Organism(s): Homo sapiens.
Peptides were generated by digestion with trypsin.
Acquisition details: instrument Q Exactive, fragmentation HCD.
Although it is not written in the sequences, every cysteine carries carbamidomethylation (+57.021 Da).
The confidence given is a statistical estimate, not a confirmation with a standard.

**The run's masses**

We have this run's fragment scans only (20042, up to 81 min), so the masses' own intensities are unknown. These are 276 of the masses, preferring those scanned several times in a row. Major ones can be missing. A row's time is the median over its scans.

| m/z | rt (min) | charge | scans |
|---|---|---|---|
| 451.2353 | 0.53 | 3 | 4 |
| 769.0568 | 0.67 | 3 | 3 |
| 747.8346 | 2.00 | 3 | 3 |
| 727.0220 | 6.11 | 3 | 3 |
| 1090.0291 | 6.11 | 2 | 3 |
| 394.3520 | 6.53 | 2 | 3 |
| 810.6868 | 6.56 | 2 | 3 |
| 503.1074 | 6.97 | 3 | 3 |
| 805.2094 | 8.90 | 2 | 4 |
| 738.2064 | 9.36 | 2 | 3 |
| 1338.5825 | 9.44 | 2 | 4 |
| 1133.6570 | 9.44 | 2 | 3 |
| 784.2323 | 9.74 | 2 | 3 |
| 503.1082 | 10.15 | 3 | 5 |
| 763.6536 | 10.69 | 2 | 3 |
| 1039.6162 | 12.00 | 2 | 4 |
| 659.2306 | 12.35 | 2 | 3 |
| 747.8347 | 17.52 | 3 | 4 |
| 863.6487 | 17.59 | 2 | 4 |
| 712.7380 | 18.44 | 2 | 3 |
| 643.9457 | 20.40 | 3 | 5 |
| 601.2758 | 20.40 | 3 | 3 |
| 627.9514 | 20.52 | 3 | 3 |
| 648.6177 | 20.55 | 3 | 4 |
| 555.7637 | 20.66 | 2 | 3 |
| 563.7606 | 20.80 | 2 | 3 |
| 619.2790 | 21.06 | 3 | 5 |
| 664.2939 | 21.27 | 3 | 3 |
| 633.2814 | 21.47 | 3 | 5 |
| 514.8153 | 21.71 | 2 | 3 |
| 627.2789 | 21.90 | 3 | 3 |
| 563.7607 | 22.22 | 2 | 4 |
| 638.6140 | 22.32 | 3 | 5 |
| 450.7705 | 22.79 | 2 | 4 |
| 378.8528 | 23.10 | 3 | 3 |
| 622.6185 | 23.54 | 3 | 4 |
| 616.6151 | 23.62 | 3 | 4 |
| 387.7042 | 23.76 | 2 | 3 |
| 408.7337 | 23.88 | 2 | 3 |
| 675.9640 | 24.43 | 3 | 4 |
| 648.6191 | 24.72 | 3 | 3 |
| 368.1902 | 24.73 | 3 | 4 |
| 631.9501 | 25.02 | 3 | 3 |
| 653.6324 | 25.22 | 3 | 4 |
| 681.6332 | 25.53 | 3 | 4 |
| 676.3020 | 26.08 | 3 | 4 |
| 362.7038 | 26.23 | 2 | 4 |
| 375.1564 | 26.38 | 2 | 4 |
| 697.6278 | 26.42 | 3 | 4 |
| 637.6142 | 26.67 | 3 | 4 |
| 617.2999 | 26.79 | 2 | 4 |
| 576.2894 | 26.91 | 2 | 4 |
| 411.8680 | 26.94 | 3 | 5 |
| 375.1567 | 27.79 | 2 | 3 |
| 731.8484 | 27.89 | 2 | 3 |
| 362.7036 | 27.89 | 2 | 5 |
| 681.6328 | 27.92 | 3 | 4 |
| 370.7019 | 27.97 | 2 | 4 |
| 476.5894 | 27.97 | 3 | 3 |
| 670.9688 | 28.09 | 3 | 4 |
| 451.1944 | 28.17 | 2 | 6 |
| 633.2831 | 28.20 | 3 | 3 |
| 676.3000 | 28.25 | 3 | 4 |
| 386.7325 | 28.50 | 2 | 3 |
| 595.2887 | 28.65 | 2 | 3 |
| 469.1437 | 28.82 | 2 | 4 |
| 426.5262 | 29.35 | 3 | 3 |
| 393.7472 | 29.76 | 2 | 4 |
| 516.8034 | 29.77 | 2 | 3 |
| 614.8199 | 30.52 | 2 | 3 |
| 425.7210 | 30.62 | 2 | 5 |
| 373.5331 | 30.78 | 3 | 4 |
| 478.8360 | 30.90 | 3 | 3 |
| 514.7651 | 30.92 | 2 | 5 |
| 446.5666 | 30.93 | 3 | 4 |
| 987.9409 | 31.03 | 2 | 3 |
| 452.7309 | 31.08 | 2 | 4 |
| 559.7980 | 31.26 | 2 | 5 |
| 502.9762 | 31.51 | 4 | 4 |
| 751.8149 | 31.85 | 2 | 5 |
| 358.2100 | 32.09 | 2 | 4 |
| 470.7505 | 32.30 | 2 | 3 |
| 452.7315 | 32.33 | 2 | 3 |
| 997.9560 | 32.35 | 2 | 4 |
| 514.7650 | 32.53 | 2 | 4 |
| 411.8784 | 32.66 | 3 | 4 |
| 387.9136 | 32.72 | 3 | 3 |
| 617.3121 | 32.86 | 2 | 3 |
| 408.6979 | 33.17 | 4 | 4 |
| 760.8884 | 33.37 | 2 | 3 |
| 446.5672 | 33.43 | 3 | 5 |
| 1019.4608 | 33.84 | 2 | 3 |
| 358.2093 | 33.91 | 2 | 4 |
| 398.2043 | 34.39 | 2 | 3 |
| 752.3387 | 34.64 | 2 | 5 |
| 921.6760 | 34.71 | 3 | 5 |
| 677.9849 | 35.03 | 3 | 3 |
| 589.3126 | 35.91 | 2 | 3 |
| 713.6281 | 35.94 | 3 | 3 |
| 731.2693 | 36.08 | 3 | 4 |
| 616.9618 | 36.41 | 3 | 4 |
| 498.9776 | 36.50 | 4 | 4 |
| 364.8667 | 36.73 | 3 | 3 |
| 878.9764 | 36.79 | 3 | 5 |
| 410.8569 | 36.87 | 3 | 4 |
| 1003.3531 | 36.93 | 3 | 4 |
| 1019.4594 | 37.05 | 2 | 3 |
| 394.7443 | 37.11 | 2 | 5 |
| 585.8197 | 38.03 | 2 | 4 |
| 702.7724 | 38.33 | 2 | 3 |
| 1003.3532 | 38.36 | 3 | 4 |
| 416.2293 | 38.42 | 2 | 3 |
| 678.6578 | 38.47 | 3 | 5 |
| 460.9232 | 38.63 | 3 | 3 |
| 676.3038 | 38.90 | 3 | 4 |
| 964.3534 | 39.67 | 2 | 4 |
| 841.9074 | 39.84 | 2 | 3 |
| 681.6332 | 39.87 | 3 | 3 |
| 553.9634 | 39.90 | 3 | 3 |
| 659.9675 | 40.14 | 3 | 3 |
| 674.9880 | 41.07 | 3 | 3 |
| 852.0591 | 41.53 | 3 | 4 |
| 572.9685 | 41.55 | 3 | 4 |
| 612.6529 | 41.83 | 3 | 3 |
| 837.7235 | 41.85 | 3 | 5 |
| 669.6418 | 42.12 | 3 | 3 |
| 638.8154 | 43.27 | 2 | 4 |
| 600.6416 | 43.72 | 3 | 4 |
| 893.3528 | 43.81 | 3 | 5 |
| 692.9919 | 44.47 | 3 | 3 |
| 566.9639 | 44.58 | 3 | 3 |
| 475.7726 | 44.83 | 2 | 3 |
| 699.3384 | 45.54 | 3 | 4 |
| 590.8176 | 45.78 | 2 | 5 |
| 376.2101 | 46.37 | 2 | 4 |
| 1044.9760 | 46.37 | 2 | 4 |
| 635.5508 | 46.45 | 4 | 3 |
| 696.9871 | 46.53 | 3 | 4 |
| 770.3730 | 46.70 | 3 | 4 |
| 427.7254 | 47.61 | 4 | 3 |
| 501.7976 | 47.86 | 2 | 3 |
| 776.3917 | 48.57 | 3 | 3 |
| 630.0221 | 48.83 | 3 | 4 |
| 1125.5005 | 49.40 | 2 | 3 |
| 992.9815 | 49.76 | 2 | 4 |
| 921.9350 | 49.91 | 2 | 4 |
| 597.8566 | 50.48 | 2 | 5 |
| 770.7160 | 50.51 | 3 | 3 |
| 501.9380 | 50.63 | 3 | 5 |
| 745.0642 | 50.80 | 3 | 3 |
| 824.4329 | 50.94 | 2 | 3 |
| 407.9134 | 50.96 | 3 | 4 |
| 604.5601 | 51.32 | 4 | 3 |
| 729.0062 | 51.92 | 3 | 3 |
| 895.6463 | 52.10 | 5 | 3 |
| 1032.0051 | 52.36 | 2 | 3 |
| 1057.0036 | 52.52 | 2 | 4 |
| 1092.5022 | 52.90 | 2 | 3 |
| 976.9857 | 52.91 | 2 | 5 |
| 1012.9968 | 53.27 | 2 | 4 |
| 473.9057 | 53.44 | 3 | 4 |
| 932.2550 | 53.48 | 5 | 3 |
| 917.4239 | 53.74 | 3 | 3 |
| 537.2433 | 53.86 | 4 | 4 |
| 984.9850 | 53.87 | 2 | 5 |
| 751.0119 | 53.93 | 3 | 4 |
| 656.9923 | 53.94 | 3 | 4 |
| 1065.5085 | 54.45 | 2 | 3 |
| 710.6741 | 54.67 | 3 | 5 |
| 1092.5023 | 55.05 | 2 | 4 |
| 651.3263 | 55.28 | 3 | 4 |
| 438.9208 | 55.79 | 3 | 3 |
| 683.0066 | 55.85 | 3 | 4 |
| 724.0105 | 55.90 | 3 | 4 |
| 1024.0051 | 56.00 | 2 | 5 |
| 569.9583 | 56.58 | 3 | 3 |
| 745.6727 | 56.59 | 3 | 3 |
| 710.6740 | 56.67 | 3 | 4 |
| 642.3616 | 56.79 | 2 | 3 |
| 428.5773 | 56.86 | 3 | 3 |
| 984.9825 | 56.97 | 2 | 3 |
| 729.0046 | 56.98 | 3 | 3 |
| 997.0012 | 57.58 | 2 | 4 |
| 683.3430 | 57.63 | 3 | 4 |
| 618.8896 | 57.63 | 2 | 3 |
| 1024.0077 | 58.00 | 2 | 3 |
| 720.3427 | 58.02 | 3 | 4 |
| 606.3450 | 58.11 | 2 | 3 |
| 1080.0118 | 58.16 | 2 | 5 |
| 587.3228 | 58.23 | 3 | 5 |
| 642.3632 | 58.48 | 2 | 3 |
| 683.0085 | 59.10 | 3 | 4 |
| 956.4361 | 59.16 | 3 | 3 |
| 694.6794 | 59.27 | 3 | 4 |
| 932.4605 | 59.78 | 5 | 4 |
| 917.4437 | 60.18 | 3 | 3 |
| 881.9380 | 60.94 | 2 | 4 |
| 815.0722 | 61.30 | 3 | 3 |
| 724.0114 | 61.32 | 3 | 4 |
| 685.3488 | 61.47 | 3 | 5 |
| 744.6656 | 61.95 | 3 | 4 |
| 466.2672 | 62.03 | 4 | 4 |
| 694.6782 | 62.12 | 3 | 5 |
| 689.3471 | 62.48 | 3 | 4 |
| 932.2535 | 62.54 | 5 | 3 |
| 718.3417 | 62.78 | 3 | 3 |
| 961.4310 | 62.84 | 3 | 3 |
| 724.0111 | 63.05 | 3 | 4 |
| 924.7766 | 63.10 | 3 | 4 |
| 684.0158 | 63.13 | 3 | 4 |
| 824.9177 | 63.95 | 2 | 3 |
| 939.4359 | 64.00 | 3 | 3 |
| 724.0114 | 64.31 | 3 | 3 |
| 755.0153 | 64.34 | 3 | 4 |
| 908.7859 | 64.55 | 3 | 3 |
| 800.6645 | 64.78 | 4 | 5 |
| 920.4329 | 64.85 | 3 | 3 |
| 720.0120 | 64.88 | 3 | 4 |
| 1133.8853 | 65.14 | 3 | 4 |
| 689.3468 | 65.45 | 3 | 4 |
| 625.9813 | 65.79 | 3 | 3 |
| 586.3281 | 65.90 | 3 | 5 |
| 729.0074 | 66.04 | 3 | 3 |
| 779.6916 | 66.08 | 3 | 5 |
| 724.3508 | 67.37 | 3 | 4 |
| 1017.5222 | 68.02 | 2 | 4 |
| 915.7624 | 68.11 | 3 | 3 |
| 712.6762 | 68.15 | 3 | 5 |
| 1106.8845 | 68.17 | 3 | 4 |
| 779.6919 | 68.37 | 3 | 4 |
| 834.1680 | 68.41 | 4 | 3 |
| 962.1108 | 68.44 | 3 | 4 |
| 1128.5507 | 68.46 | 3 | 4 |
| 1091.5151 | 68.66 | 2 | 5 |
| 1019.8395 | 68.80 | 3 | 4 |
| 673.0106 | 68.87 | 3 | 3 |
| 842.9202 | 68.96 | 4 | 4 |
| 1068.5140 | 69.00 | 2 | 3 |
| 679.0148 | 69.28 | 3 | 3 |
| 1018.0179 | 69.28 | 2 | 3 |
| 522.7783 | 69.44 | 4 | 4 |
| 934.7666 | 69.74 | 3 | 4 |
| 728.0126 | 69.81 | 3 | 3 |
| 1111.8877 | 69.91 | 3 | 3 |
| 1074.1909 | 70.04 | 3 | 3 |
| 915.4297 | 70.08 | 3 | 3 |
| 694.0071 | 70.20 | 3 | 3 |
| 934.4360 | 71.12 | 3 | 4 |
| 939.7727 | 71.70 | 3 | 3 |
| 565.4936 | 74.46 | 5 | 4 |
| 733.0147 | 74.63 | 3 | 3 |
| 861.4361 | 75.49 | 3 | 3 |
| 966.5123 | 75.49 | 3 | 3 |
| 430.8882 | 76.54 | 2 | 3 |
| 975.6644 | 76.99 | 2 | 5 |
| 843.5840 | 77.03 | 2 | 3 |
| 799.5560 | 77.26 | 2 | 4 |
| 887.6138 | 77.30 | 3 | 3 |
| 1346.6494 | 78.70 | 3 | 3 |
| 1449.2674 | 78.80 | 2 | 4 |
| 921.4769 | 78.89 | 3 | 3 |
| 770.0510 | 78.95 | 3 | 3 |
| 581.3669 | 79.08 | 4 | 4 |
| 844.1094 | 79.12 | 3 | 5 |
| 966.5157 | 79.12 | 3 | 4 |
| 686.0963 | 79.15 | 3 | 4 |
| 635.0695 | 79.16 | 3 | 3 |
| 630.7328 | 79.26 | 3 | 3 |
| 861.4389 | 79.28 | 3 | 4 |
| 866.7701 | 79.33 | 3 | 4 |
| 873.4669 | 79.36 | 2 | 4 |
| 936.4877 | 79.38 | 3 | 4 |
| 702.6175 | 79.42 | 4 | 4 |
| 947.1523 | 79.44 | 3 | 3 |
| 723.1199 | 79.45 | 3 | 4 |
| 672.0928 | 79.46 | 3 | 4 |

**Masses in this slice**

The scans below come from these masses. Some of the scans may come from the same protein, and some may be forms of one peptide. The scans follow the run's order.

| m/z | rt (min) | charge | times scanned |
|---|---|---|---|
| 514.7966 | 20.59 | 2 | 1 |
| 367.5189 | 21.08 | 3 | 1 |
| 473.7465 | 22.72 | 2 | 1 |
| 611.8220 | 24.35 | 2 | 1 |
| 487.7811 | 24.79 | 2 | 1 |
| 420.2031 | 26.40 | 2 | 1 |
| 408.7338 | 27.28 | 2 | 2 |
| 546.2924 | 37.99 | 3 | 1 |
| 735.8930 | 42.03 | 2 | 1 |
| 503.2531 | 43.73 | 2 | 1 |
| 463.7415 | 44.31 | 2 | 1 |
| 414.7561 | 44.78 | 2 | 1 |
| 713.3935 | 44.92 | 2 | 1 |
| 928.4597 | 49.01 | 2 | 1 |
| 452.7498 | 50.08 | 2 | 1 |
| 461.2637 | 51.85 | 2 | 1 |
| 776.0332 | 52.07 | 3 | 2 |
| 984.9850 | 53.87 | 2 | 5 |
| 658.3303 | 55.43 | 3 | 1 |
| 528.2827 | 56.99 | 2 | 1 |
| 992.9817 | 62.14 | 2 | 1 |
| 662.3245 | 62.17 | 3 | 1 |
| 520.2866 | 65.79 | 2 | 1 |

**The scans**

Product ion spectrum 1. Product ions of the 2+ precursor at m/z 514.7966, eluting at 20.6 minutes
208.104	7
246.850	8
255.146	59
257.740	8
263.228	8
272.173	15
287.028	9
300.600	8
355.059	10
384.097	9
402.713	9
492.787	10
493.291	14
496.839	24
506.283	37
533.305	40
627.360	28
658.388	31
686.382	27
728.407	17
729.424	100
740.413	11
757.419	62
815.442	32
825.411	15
Putative peptide: TAKEKQAPR
Probability: 90%
From: Androglobin (ADGB, Q8N7X0)
Fragment matches: y(2)-NH3 (255.146); y(2) (272.173); prec-NH3++ (506.283); a(6) (658.388); b(6) (686.382); y(6) (728.407); a(7) (729.424); b(7) (757.419)

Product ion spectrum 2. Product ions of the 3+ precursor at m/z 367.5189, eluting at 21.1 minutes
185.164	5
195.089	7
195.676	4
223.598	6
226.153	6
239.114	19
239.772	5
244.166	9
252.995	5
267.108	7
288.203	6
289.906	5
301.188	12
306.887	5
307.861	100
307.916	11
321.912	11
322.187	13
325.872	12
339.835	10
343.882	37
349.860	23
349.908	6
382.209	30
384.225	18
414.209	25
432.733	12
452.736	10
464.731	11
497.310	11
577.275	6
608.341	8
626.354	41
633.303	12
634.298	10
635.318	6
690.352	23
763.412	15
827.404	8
Putative peptide: ATTHEIM[Oxidation]GPK
Probability: 99%
From: Phosphatidylinositol-binding clathrin assembly protein (PICALM, Q13492)
Fragment matches: y(2) (244.166); y(3) (301.188); y(7)-CH4SO++ (382.209); y(4)-CH4SO (384.225); y(7)++ (414.209); y(8)-CH4SO++ (432.733); y(8)++ (464.731); y(5)-CH4SO (497.310); y(6)-CH4SO (626.354); b(6)-H2O (635.318); y(6) (690.352); y(7)-CH4SO (763.412); y(7) (827.404)

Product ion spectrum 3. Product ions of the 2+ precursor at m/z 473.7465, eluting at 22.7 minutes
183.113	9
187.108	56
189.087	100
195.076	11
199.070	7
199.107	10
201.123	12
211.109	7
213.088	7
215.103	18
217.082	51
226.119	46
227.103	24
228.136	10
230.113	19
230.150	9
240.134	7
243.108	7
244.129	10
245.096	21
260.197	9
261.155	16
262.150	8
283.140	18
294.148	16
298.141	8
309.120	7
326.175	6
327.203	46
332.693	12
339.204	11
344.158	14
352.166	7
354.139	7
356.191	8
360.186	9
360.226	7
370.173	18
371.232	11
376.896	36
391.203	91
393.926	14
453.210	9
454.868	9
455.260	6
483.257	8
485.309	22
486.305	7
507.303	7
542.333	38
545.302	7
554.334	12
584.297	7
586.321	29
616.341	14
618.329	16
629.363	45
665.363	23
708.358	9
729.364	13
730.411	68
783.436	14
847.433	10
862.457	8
Putative peptide: SETSGPQIK
Probability: 99%
From: Nuclear migration protein nudC (NUDC, Q9Y266)
Fragment matches: a(2) (189.087); b(2)-H2O (199.070); b(2) (217.082); y(2) (260.197); int(GPQ) (283.140); int(PQI) (339.204); int(SGPQ) (370.173); y(3)-NH3 (371.232); y(4) (485.309); y(5) (542.333); y(6) (629.363); y(7) (730.411)

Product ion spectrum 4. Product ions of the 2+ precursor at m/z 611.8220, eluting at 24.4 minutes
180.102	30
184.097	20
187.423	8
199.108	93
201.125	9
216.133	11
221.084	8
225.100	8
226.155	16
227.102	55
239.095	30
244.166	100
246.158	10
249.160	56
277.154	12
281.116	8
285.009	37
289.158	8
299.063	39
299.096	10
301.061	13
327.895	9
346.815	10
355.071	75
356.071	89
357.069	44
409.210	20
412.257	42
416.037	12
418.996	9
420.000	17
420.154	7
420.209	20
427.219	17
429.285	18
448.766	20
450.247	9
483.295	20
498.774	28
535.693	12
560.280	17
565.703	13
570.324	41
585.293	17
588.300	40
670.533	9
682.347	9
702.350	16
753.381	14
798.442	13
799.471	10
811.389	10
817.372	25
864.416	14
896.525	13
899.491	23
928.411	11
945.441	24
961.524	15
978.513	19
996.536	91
Putative peptide: EPPQGAHFLAR
Probability: 80%
From: Dihydrofolate reductase 2, mitochondrial (DHFR2, Q86XF0), if the peptide is right
Fragment matches: a(2) (199.108); b(2) (227.102); y(2) (246.158); y(8)++ (450.247); y(9)++ (498.774); b(8) (864.416); y(8) (899.491); y(9) (996.536)

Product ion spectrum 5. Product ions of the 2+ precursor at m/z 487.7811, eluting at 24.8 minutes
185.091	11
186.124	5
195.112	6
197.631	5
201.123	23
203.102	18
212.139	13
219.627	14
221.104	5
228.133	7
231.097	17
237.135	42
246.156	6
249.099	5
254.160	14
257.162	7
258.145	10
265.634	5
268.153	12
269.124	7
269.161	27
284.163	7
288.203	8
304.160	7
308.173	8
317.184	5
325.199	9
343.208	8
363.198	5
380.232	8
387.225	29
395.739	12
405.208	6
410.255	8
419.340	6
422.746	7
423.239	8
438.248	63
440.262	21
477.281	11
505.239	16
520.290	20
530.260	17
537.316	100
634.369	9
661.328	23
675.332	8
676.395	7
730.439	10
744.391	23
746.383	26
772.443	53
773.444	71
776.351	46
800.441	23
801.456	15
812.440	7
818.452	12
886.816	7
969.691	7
Putative peptide: [Acetyl]-AAPRPPPAR
Probability: 99%
From: Ataxin-10 (ATXN10, Q9UBB4)
Fragment matches: b(2) (185.091); int(PP) (195.112); b(4)++ (219.627); y(2) (246.156); int(PR) (254.160); b(5)++ (268.153); y(5)++ (269.161); y(3)-H2O (325.199); y(3) (343.208); y(7)-NH3++ (387.225); y(7)++ (395.739); y(8)-NH3++ (422.746); y(4)-NH3 (423.239); b(4) (438.248); y(4) (440.262); y(5)-NH3 (520.290); y(5) (537.316); y(6)-NH3 (676.395); a(8) (772.443); y(7)-NH3 (773.444); b(8) (800.441)

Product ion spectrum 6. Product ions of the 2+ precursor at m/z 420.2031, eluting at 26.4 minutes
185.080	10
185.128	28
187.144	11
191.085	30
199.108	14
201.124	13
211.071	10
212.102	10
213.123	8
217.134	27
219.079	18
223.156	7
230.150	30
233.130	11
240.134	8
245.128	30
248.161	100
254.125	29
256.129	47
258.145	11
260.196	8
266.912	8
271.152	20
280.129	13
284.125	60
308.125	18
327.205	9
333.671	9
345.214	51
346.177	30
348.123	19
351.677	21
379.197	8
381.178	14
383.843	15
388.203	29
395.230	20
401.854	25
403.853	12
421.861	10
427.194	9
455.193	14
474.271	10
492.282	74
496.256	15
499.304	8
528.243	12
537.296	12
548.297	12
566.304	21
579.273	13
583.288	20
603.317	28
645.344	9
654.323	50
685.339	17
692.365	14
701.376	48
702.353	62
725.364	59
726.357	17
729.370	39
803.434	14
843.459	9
Putative peptide: M[Oxidation]AEPFTK
Probability: 99%
From: Exportin-5 (XPO5, Q9HAV4)
Fragment matches: a(2) (191.085); b(2) (219.079); y(2)-H2O (230.150); y(2) (248.161); b(3)-CH4SO (284.125); int(PFT) (346.177); b(3) (348.123); b(4)-CH4SO (381.178); prec-CH4SO++ (388.203); y(3) (395.230); y(4)-H2O (474.271); y(4) (492.282); b(5)-CH4SO (528.243); y(5)-H2O (603.317); y(6) (692.365)

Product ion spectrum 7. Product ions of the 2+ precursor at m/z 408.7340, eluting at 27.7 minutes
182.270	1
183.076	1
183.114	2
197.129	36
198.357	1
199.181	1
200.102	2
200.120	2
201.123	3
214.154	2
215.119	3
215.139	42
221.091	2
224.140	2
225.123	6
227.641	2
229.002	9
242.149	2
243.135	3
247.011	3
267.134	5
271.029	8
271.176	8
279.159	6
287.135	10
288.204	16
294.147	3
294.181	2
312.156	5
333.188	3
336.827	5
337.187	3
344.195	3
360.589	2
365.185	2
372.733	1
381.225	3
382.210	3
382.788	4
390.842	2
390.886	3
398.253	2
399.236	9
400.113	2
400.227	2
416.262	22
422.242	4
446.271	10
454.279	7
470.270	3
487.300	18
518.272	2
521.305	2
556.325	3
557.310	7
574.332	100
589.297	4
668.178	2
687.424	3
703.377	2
Putative peptide: EISAQIR
Probability: 99%
From: C-1-tetrahydrofolate synthase, cytoplasmic (MTHFD1, P11586) (or a close relative)
Fragment matches: int(IS-H2O) (183.114); int(AQ) (200.102); int(IS) (201.123); int(QI-CO) (214.154); a(2) (215.139); b(2)-H2O (225.123); int(QI) (242.149); b(2) (243.135); y(2)-NH3 (271.176); y(5)-NH3++ (279.159); int(SAQ) (287.135); y(2) (288.204); b(3)-H2O (312.156); y(3)-H2O (398.253); y(3)-NH3 (399.236); y(3) (416.262); y(4)-NH3 (470.270); y(4) (487.300); y(5)-H2O (556.325); y(5)-NH3 (557.310); y(5) (574.332)

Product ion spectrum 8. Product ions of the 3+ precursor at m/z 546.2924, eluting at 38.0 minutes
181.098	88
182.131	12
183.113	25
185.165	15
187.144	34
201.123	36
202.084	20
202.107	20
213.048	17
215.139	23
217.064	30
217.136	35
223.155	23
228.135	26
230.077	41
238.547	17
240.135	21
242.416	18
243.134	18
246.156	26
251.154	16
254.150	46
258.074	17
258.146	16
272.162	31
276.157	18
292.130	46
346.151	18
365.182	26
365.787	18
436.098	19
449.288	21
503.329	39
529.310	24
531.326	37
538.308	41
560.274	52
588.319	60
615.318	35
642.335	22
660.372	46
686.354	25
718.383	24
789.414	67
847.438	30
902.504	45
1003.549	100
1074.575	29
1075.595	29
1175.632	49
Putative peptide: YQAVTATLEEK[Succinyl]RK
Probability: 90%
From: Large ribosomal subunit protein uL13 (RPL13A, P40429) (or a close relative)
Fragment matches: int(AVT-H2O) (254.150); int(AVT) (272.162); b(2) (292.130); y(3) (531.326); y(9)++ (588.319); y(4) (660.372); y(5) (789.414); y(6) (902.504); y(7) (1003.549); y(8) (1074.575); y(9) (1175.632)

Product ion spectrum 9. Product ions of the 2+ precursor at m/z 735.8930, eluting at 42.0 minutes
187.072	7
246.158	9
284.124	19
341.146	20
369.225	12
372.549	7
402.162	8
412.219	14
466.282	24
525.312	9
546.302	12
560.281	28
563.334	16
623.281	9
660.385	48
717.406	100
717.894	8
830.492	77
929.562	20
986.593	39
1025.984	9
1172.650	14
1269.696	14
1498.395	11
Putative peptide: GGSPGEGVLGPPPPPR
Probability: 99%
From: Integrator complex subunit 5 (INTS5, Q6P9B9)
Fragment matches: int(GE) (187.072); int(PGE) (284.124); int(PGEG) (341.146); y(3) (369.225); y(4) (466.282); y(5)-NH3 (546.302); y(5) (563.334); b(8)-H2O (623.281); y(6) (660.385); y(7) (717.406); y(8) (830.492); y(9) (929.562); y(10) (986.593); y(12) (1172.650); y(13) (1269.696)

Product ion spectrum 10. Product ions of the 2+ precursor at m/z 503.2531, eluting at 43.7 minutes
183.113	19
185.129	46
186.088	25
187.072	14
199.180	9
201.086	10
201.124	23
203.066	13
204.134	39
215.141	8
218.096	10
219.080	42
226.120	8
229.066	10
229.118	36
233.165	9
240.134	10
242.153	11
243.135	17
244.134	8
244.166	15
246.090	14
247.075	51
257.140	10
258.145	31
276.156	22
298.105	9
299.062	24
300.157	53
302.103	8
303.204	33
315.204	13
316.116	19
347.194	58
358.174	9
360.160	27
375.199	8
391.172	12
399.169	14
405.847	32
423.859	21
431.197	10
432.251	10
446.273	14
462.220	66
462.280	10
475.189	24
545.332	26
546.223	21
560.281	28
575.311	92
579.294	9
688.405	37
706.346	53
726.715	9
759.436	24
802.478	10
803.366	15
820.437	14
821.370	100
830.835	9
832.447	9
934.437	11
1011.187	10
Putative peptide: ALDMLDAEK
Probability: 99%
From: Exportin-5 (XPO5, Q9HAV4)
Fragment matches: b(2) (185.129); y(2)-H2O (258.145); y(2) (276.156); int(DAE-H2O) (298.105); b(3) (300.157); int(DAE) (316.116); y(3) (347.194); int(LDM) (360.160); b(4) (431.197); y(4) (462.220); int(DMLD) (475.189); y(5) (575.311); y(6) (706.346); y(7)-H2O (803.366); y(7) (821.370)

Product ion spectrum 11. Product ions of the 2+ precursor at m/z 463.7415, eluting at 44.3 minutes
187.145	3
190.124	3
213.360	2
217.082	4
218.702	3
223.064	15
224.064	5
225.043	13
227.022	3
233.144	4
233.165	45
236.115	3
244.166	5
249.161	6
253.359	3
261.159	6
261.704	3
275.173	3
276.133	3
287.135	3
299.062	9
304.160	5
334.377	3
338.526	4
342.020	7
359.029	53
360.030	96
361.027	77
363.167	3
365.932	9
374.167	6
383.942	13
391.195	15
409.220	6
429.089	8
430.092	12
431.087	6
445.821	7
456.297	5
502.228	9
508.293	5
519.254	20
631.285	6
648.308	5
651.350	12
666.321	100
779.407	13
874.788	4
Putative peptide: FIFQSER
Probability: 99%
From: Integrator complex subunit 5 (INTS5, Q6P9B9)
Fragment matches: a(2) (233.165); b(2) (261.159); y(2)-NH3 (287.135); y(2) (304.160); int(FQS) (363.167); y(3)-NH3 (374.167); y(3) (391.195); y(4)-NH3 (502.228); y(4) (519.254); y(5)-H2O (648.308); y(5) (666.321); y(6) (779.407)

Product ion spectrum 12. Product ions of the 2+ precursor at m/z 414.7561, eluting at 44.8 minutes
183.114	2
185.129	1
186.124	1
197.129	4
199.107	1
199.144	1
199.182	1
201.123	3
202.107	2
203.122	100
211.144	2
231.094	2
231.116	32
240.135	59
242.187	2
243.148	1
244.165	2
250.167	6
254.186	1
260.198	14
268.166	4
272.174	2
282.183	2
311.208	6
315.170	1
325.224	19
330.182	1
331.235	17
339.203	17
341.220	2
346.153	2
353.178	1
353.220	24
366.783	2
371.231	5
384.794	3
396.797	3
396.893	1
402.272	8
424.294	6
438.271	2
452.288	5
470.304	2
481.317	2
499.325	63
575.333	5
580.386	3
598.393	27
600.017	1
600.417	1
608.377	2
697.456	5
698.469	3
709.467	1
Putative peptide: MVVPAALK
Probability: 99%
From: Large ribosomal subunit protein uL13 (RPL13A, P40429) (or a close relative)
Fragment matches: int(AL) (185.129); int(VP) (197.129); int(VV) (199.144); a(2) (203.122); b(2) (231.116); int(PAA) (240.135); y(2)-H2O (242.187); y(5)++ (250.167); y(2) (260.198); int(VPA) (268.166); b(3) (330.182); y(3) (331.235); int(VPAA) (339.203); int(PAAL) (353.220); y(4) (402.272); y(5) (499.325); y(6) (598.393); y(7) (697.456)

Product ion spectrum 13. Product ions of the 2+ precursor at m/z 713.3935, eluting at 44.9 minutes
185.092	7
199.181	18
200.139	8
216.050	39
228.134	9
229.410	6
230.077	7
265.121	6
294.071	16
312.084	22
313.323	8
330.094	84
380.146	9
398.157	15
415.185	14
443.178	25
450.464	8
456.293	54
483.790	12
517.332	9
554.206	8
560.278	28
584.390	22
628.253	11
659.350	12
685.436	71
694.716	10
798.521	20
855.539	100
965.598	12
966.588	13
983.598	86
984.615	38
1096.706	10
Putative peptide: GGDNVQVAVVPKDK
Probability: 90%
From: E3 ubiquitin-protein ligase TRIM45 (TRIM45, Q9H8W5)
Fragment matches: b(3) (230.077); y(9)-NH3++ (483.790); y(6) (685.436); y(8) (855.539); y(9) (983.598)

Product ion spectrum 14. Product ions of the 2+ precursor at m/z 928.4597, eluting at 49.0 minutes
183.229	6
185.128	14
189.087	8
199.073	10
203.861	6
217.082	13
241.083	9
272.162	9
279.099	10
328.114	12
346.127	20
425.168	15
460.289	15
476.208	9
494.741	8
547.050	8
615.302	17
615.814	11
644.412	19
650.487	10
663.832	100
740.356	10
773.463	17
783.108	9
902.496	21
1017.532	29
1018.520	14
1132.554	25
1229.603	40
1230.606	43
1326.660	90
Putative peptide: LASEEPPDDEEALATIR
Probability: 99%
From: Ataxin-10 (ATXN10, Q9UBB4)
Fragment matches: b(2) (185.128); int(SE-CO) (189.087); int(SE-H2O) (199.073); int(SE) (217.082); b(3) (272.162); int(PDD) (328.114); int(SEE) (346.127); int(PPDD) (425.168); y(4) (460.289); y(11)++ (615.302); y(6) (644.412); y(12)++ (663.832); y(7) (773.463); y(8) (902.496); y(9) (1017.532); y(10) (1132.554); y(11) (1229.603); y(11) M+1 (1230.606); y(12) (1326.660)

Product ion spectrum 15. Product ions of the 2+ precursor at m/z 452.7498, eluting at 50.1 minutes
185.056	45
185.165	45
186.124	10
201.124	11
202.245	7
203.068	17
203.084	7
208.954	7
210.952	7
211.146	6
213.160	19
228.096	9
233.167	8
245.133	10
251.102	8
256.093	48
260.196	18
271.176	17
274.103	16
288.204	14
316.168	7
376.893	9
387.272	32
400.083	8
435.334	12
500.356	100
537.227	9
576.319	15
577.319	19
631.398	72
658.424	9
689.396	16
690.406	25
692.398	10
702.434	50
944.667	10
Putative peptide: DSAMLVLR
Probability: 99%
From: Nucleoporin NUP188 (NUP188, Q5SRE5)
Fragment matches: b(2)-H2O (185.056); int(LV-CO) (185.165); b(2) (203.068); int(AM) (203.084); int(LV) (213.160); int(ML) (245.133); b(3)-H2O (256.093); y(2)-NH3 (271.176); b(3) (274.103); y(2) (288.204); int(AML) (316.168); y(3) (387.272); y(4) (500.356); y(5) (631.398); y(6) (702.434)

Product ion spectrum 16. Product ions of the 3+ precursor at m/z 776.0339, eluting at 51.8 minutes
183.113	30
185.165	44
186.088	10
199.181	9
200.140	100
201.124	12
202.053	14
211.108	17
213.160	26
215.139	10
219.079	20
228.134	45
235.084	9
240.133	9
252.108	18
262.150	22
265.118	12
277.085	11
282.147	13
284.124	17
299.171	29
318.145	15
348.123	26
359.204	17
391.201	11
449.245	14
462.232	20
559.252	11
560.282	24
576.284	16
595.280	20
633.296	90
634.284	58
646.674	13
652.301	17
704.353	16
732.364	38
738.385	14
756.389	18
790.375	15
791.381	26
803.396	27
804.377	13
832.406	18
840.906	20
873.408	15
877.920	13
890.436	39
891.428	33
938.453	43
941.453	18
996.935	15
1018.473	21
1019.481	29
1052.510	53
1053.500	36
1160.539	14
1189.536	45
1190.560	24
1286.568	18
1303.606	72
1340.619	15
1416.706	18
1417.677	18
Putative peptide: NLAM[Oxidation]EATYINHNFSQQCLR
Probability: 99%
From: Eukaryotic translation initiation factor 3 subunit D (EIF3D, O15371)
Fragment matches: a(2) (200.140); b(2)-NH3 (211.108); b(2) (228.134); b(3)-NH3 (282.147); b(3) (299.171); int(AM[Oxidation]E) (348.123); y(4) (576.284); y(9)++ (595.280); y(10)++ (652.301); y(5) (704.353); y(12)++ (790.375); y(6) (791.381); y(13)++ (840.906); y(7) (938.453); y(8) (1052.510); y(9) (1189.536); y(10)-NH3 (1286.568); y(10) (1303.606); y(11) (1416.706)

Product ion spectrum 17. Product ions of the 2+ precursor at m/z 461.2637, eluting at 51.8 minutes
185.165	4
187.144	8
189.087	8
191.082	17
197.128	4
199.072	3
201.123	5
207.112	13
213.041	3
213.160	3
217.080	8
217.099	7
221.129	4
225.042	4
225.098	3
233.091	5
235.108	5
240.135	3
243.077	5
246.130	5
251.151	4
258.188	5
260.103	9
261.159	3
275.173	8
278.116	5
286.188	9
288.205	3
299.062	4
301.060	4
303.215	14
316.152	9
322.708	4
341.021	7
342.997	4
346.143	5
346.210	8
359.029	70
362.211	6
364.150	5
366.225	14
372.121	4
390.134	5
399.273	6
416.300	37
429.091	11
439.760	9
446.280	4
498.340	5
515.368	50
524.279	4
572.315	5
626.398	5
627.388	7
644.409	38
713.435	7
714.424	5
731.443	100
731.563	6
Putative peptide: NYEVKLR
Probability: 95%
From: Helicase MOV-10 (MOV10, Q9HCE1)
Fragment matches: y(4)++ (258.188); b(2)-H2O (260.103); b(2) (278.116); y(2) (288.205); y(5)++ (322.708); b(3)-NH3 (390.134); y(3)-NH3 (399.273); y(3) (416.300); y(4)-NH3 (498.340); y(4) (515.368); y(5)-H2O (626.398); y(5)-NH3 (627.388); y(5) (644.409)

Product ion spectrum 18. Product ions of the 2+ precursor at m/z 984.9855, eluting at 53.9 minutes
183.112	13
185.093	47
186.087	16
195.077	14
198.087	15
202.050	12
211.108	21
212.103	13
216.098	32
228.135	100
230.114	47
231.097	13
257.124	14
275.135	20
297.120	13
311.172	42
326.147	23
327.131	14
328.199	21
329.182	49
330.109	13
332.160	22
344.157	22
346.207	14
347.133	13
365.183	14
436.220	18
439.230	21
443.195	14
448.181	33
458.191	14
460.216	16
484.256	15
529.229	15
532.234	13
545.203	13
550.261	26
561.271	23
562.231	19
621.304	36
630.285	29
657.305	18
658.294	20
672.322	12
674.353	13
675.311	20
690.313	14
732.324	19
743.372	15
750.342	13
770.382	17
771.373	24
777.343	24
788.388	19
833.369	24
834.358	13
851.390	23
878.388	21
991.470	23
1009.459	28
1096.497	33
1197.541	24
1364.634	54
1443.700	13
Putative peptide: unidentified

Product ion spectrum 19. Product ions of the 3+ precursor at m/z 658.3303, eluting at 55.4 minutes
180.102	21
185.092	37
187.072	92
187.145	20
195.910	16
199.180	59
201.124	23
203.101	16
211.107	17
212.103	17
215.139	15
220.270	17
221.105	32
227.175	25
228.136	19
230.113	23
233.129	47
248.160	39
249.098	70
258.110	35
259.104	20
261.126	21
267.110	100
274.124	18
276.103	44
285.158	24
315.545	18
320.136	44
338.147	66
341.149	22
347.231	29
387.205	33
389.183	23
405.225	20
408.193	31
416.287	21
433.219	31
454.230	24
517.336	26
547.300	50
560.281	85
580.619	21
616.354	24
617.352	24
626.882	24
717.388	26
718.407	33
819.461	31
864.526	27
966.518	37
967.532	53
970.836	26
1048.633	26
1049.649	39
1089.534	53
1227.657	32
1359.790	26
Putative peptide: DAATIM[Oxidation]QPYFTSNGLVTK
Probability: 90%
From: Cytoplasmic dynein 1 heavy chain 1 (DYNC1H1, Q14204)
Fragment matches: b(2) (187.072); a(3) (230.113); y(2) (248.160); b(3) (258.110); int(SNG) (259.104); int(NGL) (285.158); b(4)-H2O (341.149); y(3) (347.231); int(QPY) (389.183); int(PYF) (408.193); b(5)-H2O (454.230); y(5) (517.336); y(7) (718.407); y(8) (819.461); y(9) (966.518)

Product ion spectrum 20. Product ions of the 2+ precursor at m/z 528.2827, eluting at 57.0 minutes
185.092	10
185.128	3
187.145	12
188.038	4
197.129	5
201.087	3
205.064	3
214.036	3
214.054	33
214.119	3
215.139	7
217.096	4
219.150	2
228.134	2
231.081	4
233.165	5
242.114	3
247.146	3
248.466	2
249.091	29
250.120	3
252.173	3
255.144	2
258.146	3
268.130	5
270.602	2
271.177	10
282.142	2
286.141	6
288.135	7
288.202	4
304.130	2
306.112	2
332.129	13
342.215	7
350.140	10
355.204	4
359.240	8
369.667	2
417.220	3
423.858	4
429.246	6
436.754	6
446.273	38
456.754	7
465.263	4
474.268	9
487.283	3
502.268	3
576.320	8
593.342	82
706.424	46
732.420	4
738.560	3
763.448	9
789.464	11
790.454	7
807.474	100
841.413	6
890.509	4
Putative peptide: TM[Oxidation]TLFSALR
Probability: 99%
From: Cytoplasmic dynein 1 heavy chain 1 (DYNC1H1, Q14204)
Fragment matches: b(2)-CH4SO (185.092); int(AL) (185.128); int(TL-CO) (187.145); int(TL-H2O) (197.129); int(TL) (215.139); b(2)-H2O (231.081); b(2) (249.091); y(2)-NH3 (271.177); b(3)-CH4SO (286.141); y(2) (288.202); b(3)-H2O (332.129); y(3)-NH3 (342.215); b(3) (350.140); y(3) (359.240); y(4)-NH3 (429.246); y(4) (446.273); y(5)-NH3 (576.320); y(5) (593.342); y(6) (706.424); y(7)-H2O (789.464); y(7)-NH3 (790.454); y(7) (807.474); y(8)-CH4SO (890.509)

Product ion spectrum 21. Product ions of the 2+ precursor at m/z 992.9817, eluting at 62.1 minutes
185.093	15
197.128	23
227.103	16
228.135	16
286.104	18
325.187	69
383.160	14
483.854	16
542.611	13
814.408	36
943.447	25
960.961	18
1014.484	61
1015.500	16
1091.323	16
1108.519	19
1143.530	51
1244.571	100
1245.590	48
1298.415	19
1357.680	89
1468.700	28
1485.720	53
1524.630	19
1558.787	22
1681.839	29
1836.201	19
Putative peptide: SSEPVQLTEAETEYFVR
Probability: 99%
From: Coatomer subunit gamma-2 (COPG2, Q9UBF2)
Fragment matches: int(PV) (197.128); int(EP) (227.103); int(VQ) (228.135); b(3)-H2O (286.104); int(PVQ) (325.187); b(4)-H2O (383.160); y(6) (814.408); y(7) (943.447); y(8) (1014.484); y(9) (1143.530); y(10) (1244.571); y(12)-NH3 (1468.700); y(12) (1485.720); y(14) (1681.839)

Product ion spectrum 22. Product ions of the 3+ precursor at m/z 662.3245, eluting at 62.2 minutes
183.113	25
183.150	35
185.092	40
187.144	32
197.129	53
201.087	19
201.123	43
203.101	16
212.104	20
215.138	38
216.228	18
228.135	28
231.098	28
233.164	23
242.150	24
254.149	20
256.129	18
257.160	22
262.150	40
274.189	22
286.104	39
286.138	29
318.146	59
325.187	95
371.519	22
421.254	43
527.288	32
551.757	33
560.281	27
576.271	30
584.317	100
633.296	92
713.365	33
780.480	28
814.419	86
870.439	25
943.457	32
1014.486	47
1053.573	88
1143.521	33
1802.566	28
The same neutral mass as scan 21, at another charge and at about the same time. Recurring here: that scan's y(6), y(7), y(8) and y(9).
Putative peptide: SSEPVQLTEAETEYFVR
Probability: 99%
From: Coatomer subunit gamma-2 (COPG2, Q9UBF2)
Fragment matches: y(2)-NH3 (257.160); y(2) (274.189); b(3)-H2O (286.104); int(PVQ) (325.187); y(3) (421.254); y(4) (584.317); y(5) (713.365); y(6) (814.419); y(7) (943.457); y(8) (1014.486); y(9) (1143.521)

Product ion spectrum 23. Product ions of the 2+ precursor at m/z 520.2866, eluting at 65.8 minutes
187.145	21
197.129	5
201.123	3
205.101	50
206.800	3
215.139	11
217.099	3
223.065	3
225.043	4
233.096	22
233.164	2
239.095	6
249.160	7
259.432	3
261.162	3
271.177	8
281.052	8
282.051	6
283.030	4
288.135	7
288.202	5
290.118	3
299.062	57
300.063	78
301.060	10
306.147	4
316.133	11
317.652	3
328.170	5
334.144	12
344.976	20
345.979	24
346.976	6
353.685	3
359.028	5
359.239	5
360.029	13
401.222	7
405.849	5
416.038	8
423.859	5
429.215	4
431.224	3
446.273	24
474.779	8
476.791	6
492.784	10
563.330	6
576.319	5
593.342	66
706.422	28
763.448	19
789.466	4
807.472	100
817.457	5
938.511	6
Relative to scan 20, this peptide measures about 15.99 Da lighter. Shared peaks include scan 20's y(2), y(3), y(4), y(5), y(6) and y(7). Shifted by that mass: scan 20's b(2) to 233.096, b(3) to 334.144.
Putative peptide: TMTLFSALR
Probability: 99%
From: Cytoplasmic dynein 1 heavy chain 1 (DYNC1H1, Q14204)
Fragment matches: int(TL-CO) (187.145); int(TL-H2O) (197.129); a(2) (205.101); int(TL) (215.139); b(2) (233.096); int(LF-CO) (233.164); int(LF) (261.162); y(2)-NH3 (271.177); y(2) (288.202); a(3) (306.147); b(3)-H2O (316.133); b(3) (334.144); y(3) (359.239); b(4)-H2O (429.215); y(4) (446.273); y(5)-NH3 (576.319); y(5) (593.342); y(6) (706.422); y(7)-H2O (789.466); y(7) (807.472); y(8) (938.511)

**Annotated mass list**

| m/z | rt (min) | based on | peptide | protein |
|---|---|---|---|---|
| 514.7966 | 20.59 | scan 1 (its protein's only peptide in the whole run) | TAKEKQAPR | ADGB (rests on one peptide) |
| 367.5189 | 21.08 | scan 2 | ATTHEIM[Oxidation]GPK | PICALM |
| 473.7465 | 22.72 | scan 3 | SETSGPQIK | NUDC |
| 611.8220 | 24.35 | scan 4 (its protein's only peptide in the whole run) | EPPQGAHFLAR (uncertain) | DHFR2, if the peptide is right (rests on one peptide) |
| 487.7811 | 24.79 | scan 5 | [Acetyl]-AAPRPPPAR | ATXN10 |
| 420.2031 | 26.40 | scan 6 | M[Oxidation]AEPFTK | XPO5 |
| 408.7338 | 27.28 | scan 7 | EISAQIR | MTHFD1 (or a close relative) |
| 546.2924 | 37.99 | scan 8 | YQAVTATLEEK[Succinyl]RK | RPL13A (or a close relative) |
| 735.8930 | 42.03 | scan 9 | GGSPGEGVLGPPPPPR | INTS5 |
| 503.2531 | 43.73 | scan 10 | ALDMLDAEK | XPO5 |
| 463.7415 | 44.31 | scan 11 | FIFQSER | INTS5 |
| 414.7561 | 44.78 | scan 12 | MVVPAALK | RPL13A (or a close relative) |
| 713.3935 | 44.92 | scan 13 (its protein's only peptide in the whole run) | GGDNVQVAVVPKDK | TRIM45 (rests on one peptide) |
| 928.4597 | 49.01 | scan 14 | LASEEPPDDEEALATIR | ATXN10 |
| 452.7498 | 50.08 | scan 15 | DSAMLVLR | NUP188 |
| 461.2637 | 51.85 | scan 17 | NYEVKLR | MOV10 |
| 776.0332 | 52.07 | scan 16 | NLAM[Oxidation]EATYINHNFSQQCLR | EIF3D |
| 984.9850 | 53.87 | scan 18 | not assigned | - |
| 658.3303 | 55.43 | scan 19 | DAATIM[Oxidation]QPYFTSNGLVTK | DYNC1H1 |
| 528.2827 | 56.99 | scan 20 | TM[Oxidation]TLFSALR | DYNC1H1 |
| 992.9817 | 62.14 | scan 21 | SSEPVQLTEAETEYFVR | COPG2 |
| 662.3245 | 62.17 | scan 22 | SSEPVQLTEAETEYFVR | COPG2 |
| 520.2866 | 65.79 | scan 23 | TMTLFSALR | DYNC1H1 |

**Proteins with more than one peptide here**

- Scans 5 and 14: 2 peptides of Ataxin-10 (ATXN10, Q9UBB4). These scans cover residues 2-10 and 289-305 of its 475 residues.
- Scans 6 and 10: 2 peptides of Exportin-5 (XPO5, Q9HAV4). These scans cover residues 795-810 of its 1204 residues.
- Scans 8 and 12: 2 peptides of Large ribosomal subunit protein uL13 (RPL13A, P40429). These scans cover residues 118-125 and 149-161 of its 203 residues. Each could also come from a close relative.
- Scans 9 and 11: 2 peptides of Integrator complex subunit 5 (INTS5, Q6P9B9). These scans cover residues 454-469 and 960-966 of its 1019 residues.
- Scans 19, 20 and 23: 2 peptides of Cytoplasmic dynein 1 heavy chain 1 (DYNC1H1, Q14204). These scans cover residues 2418-2435 and 2602-2610 of its 4646 residues.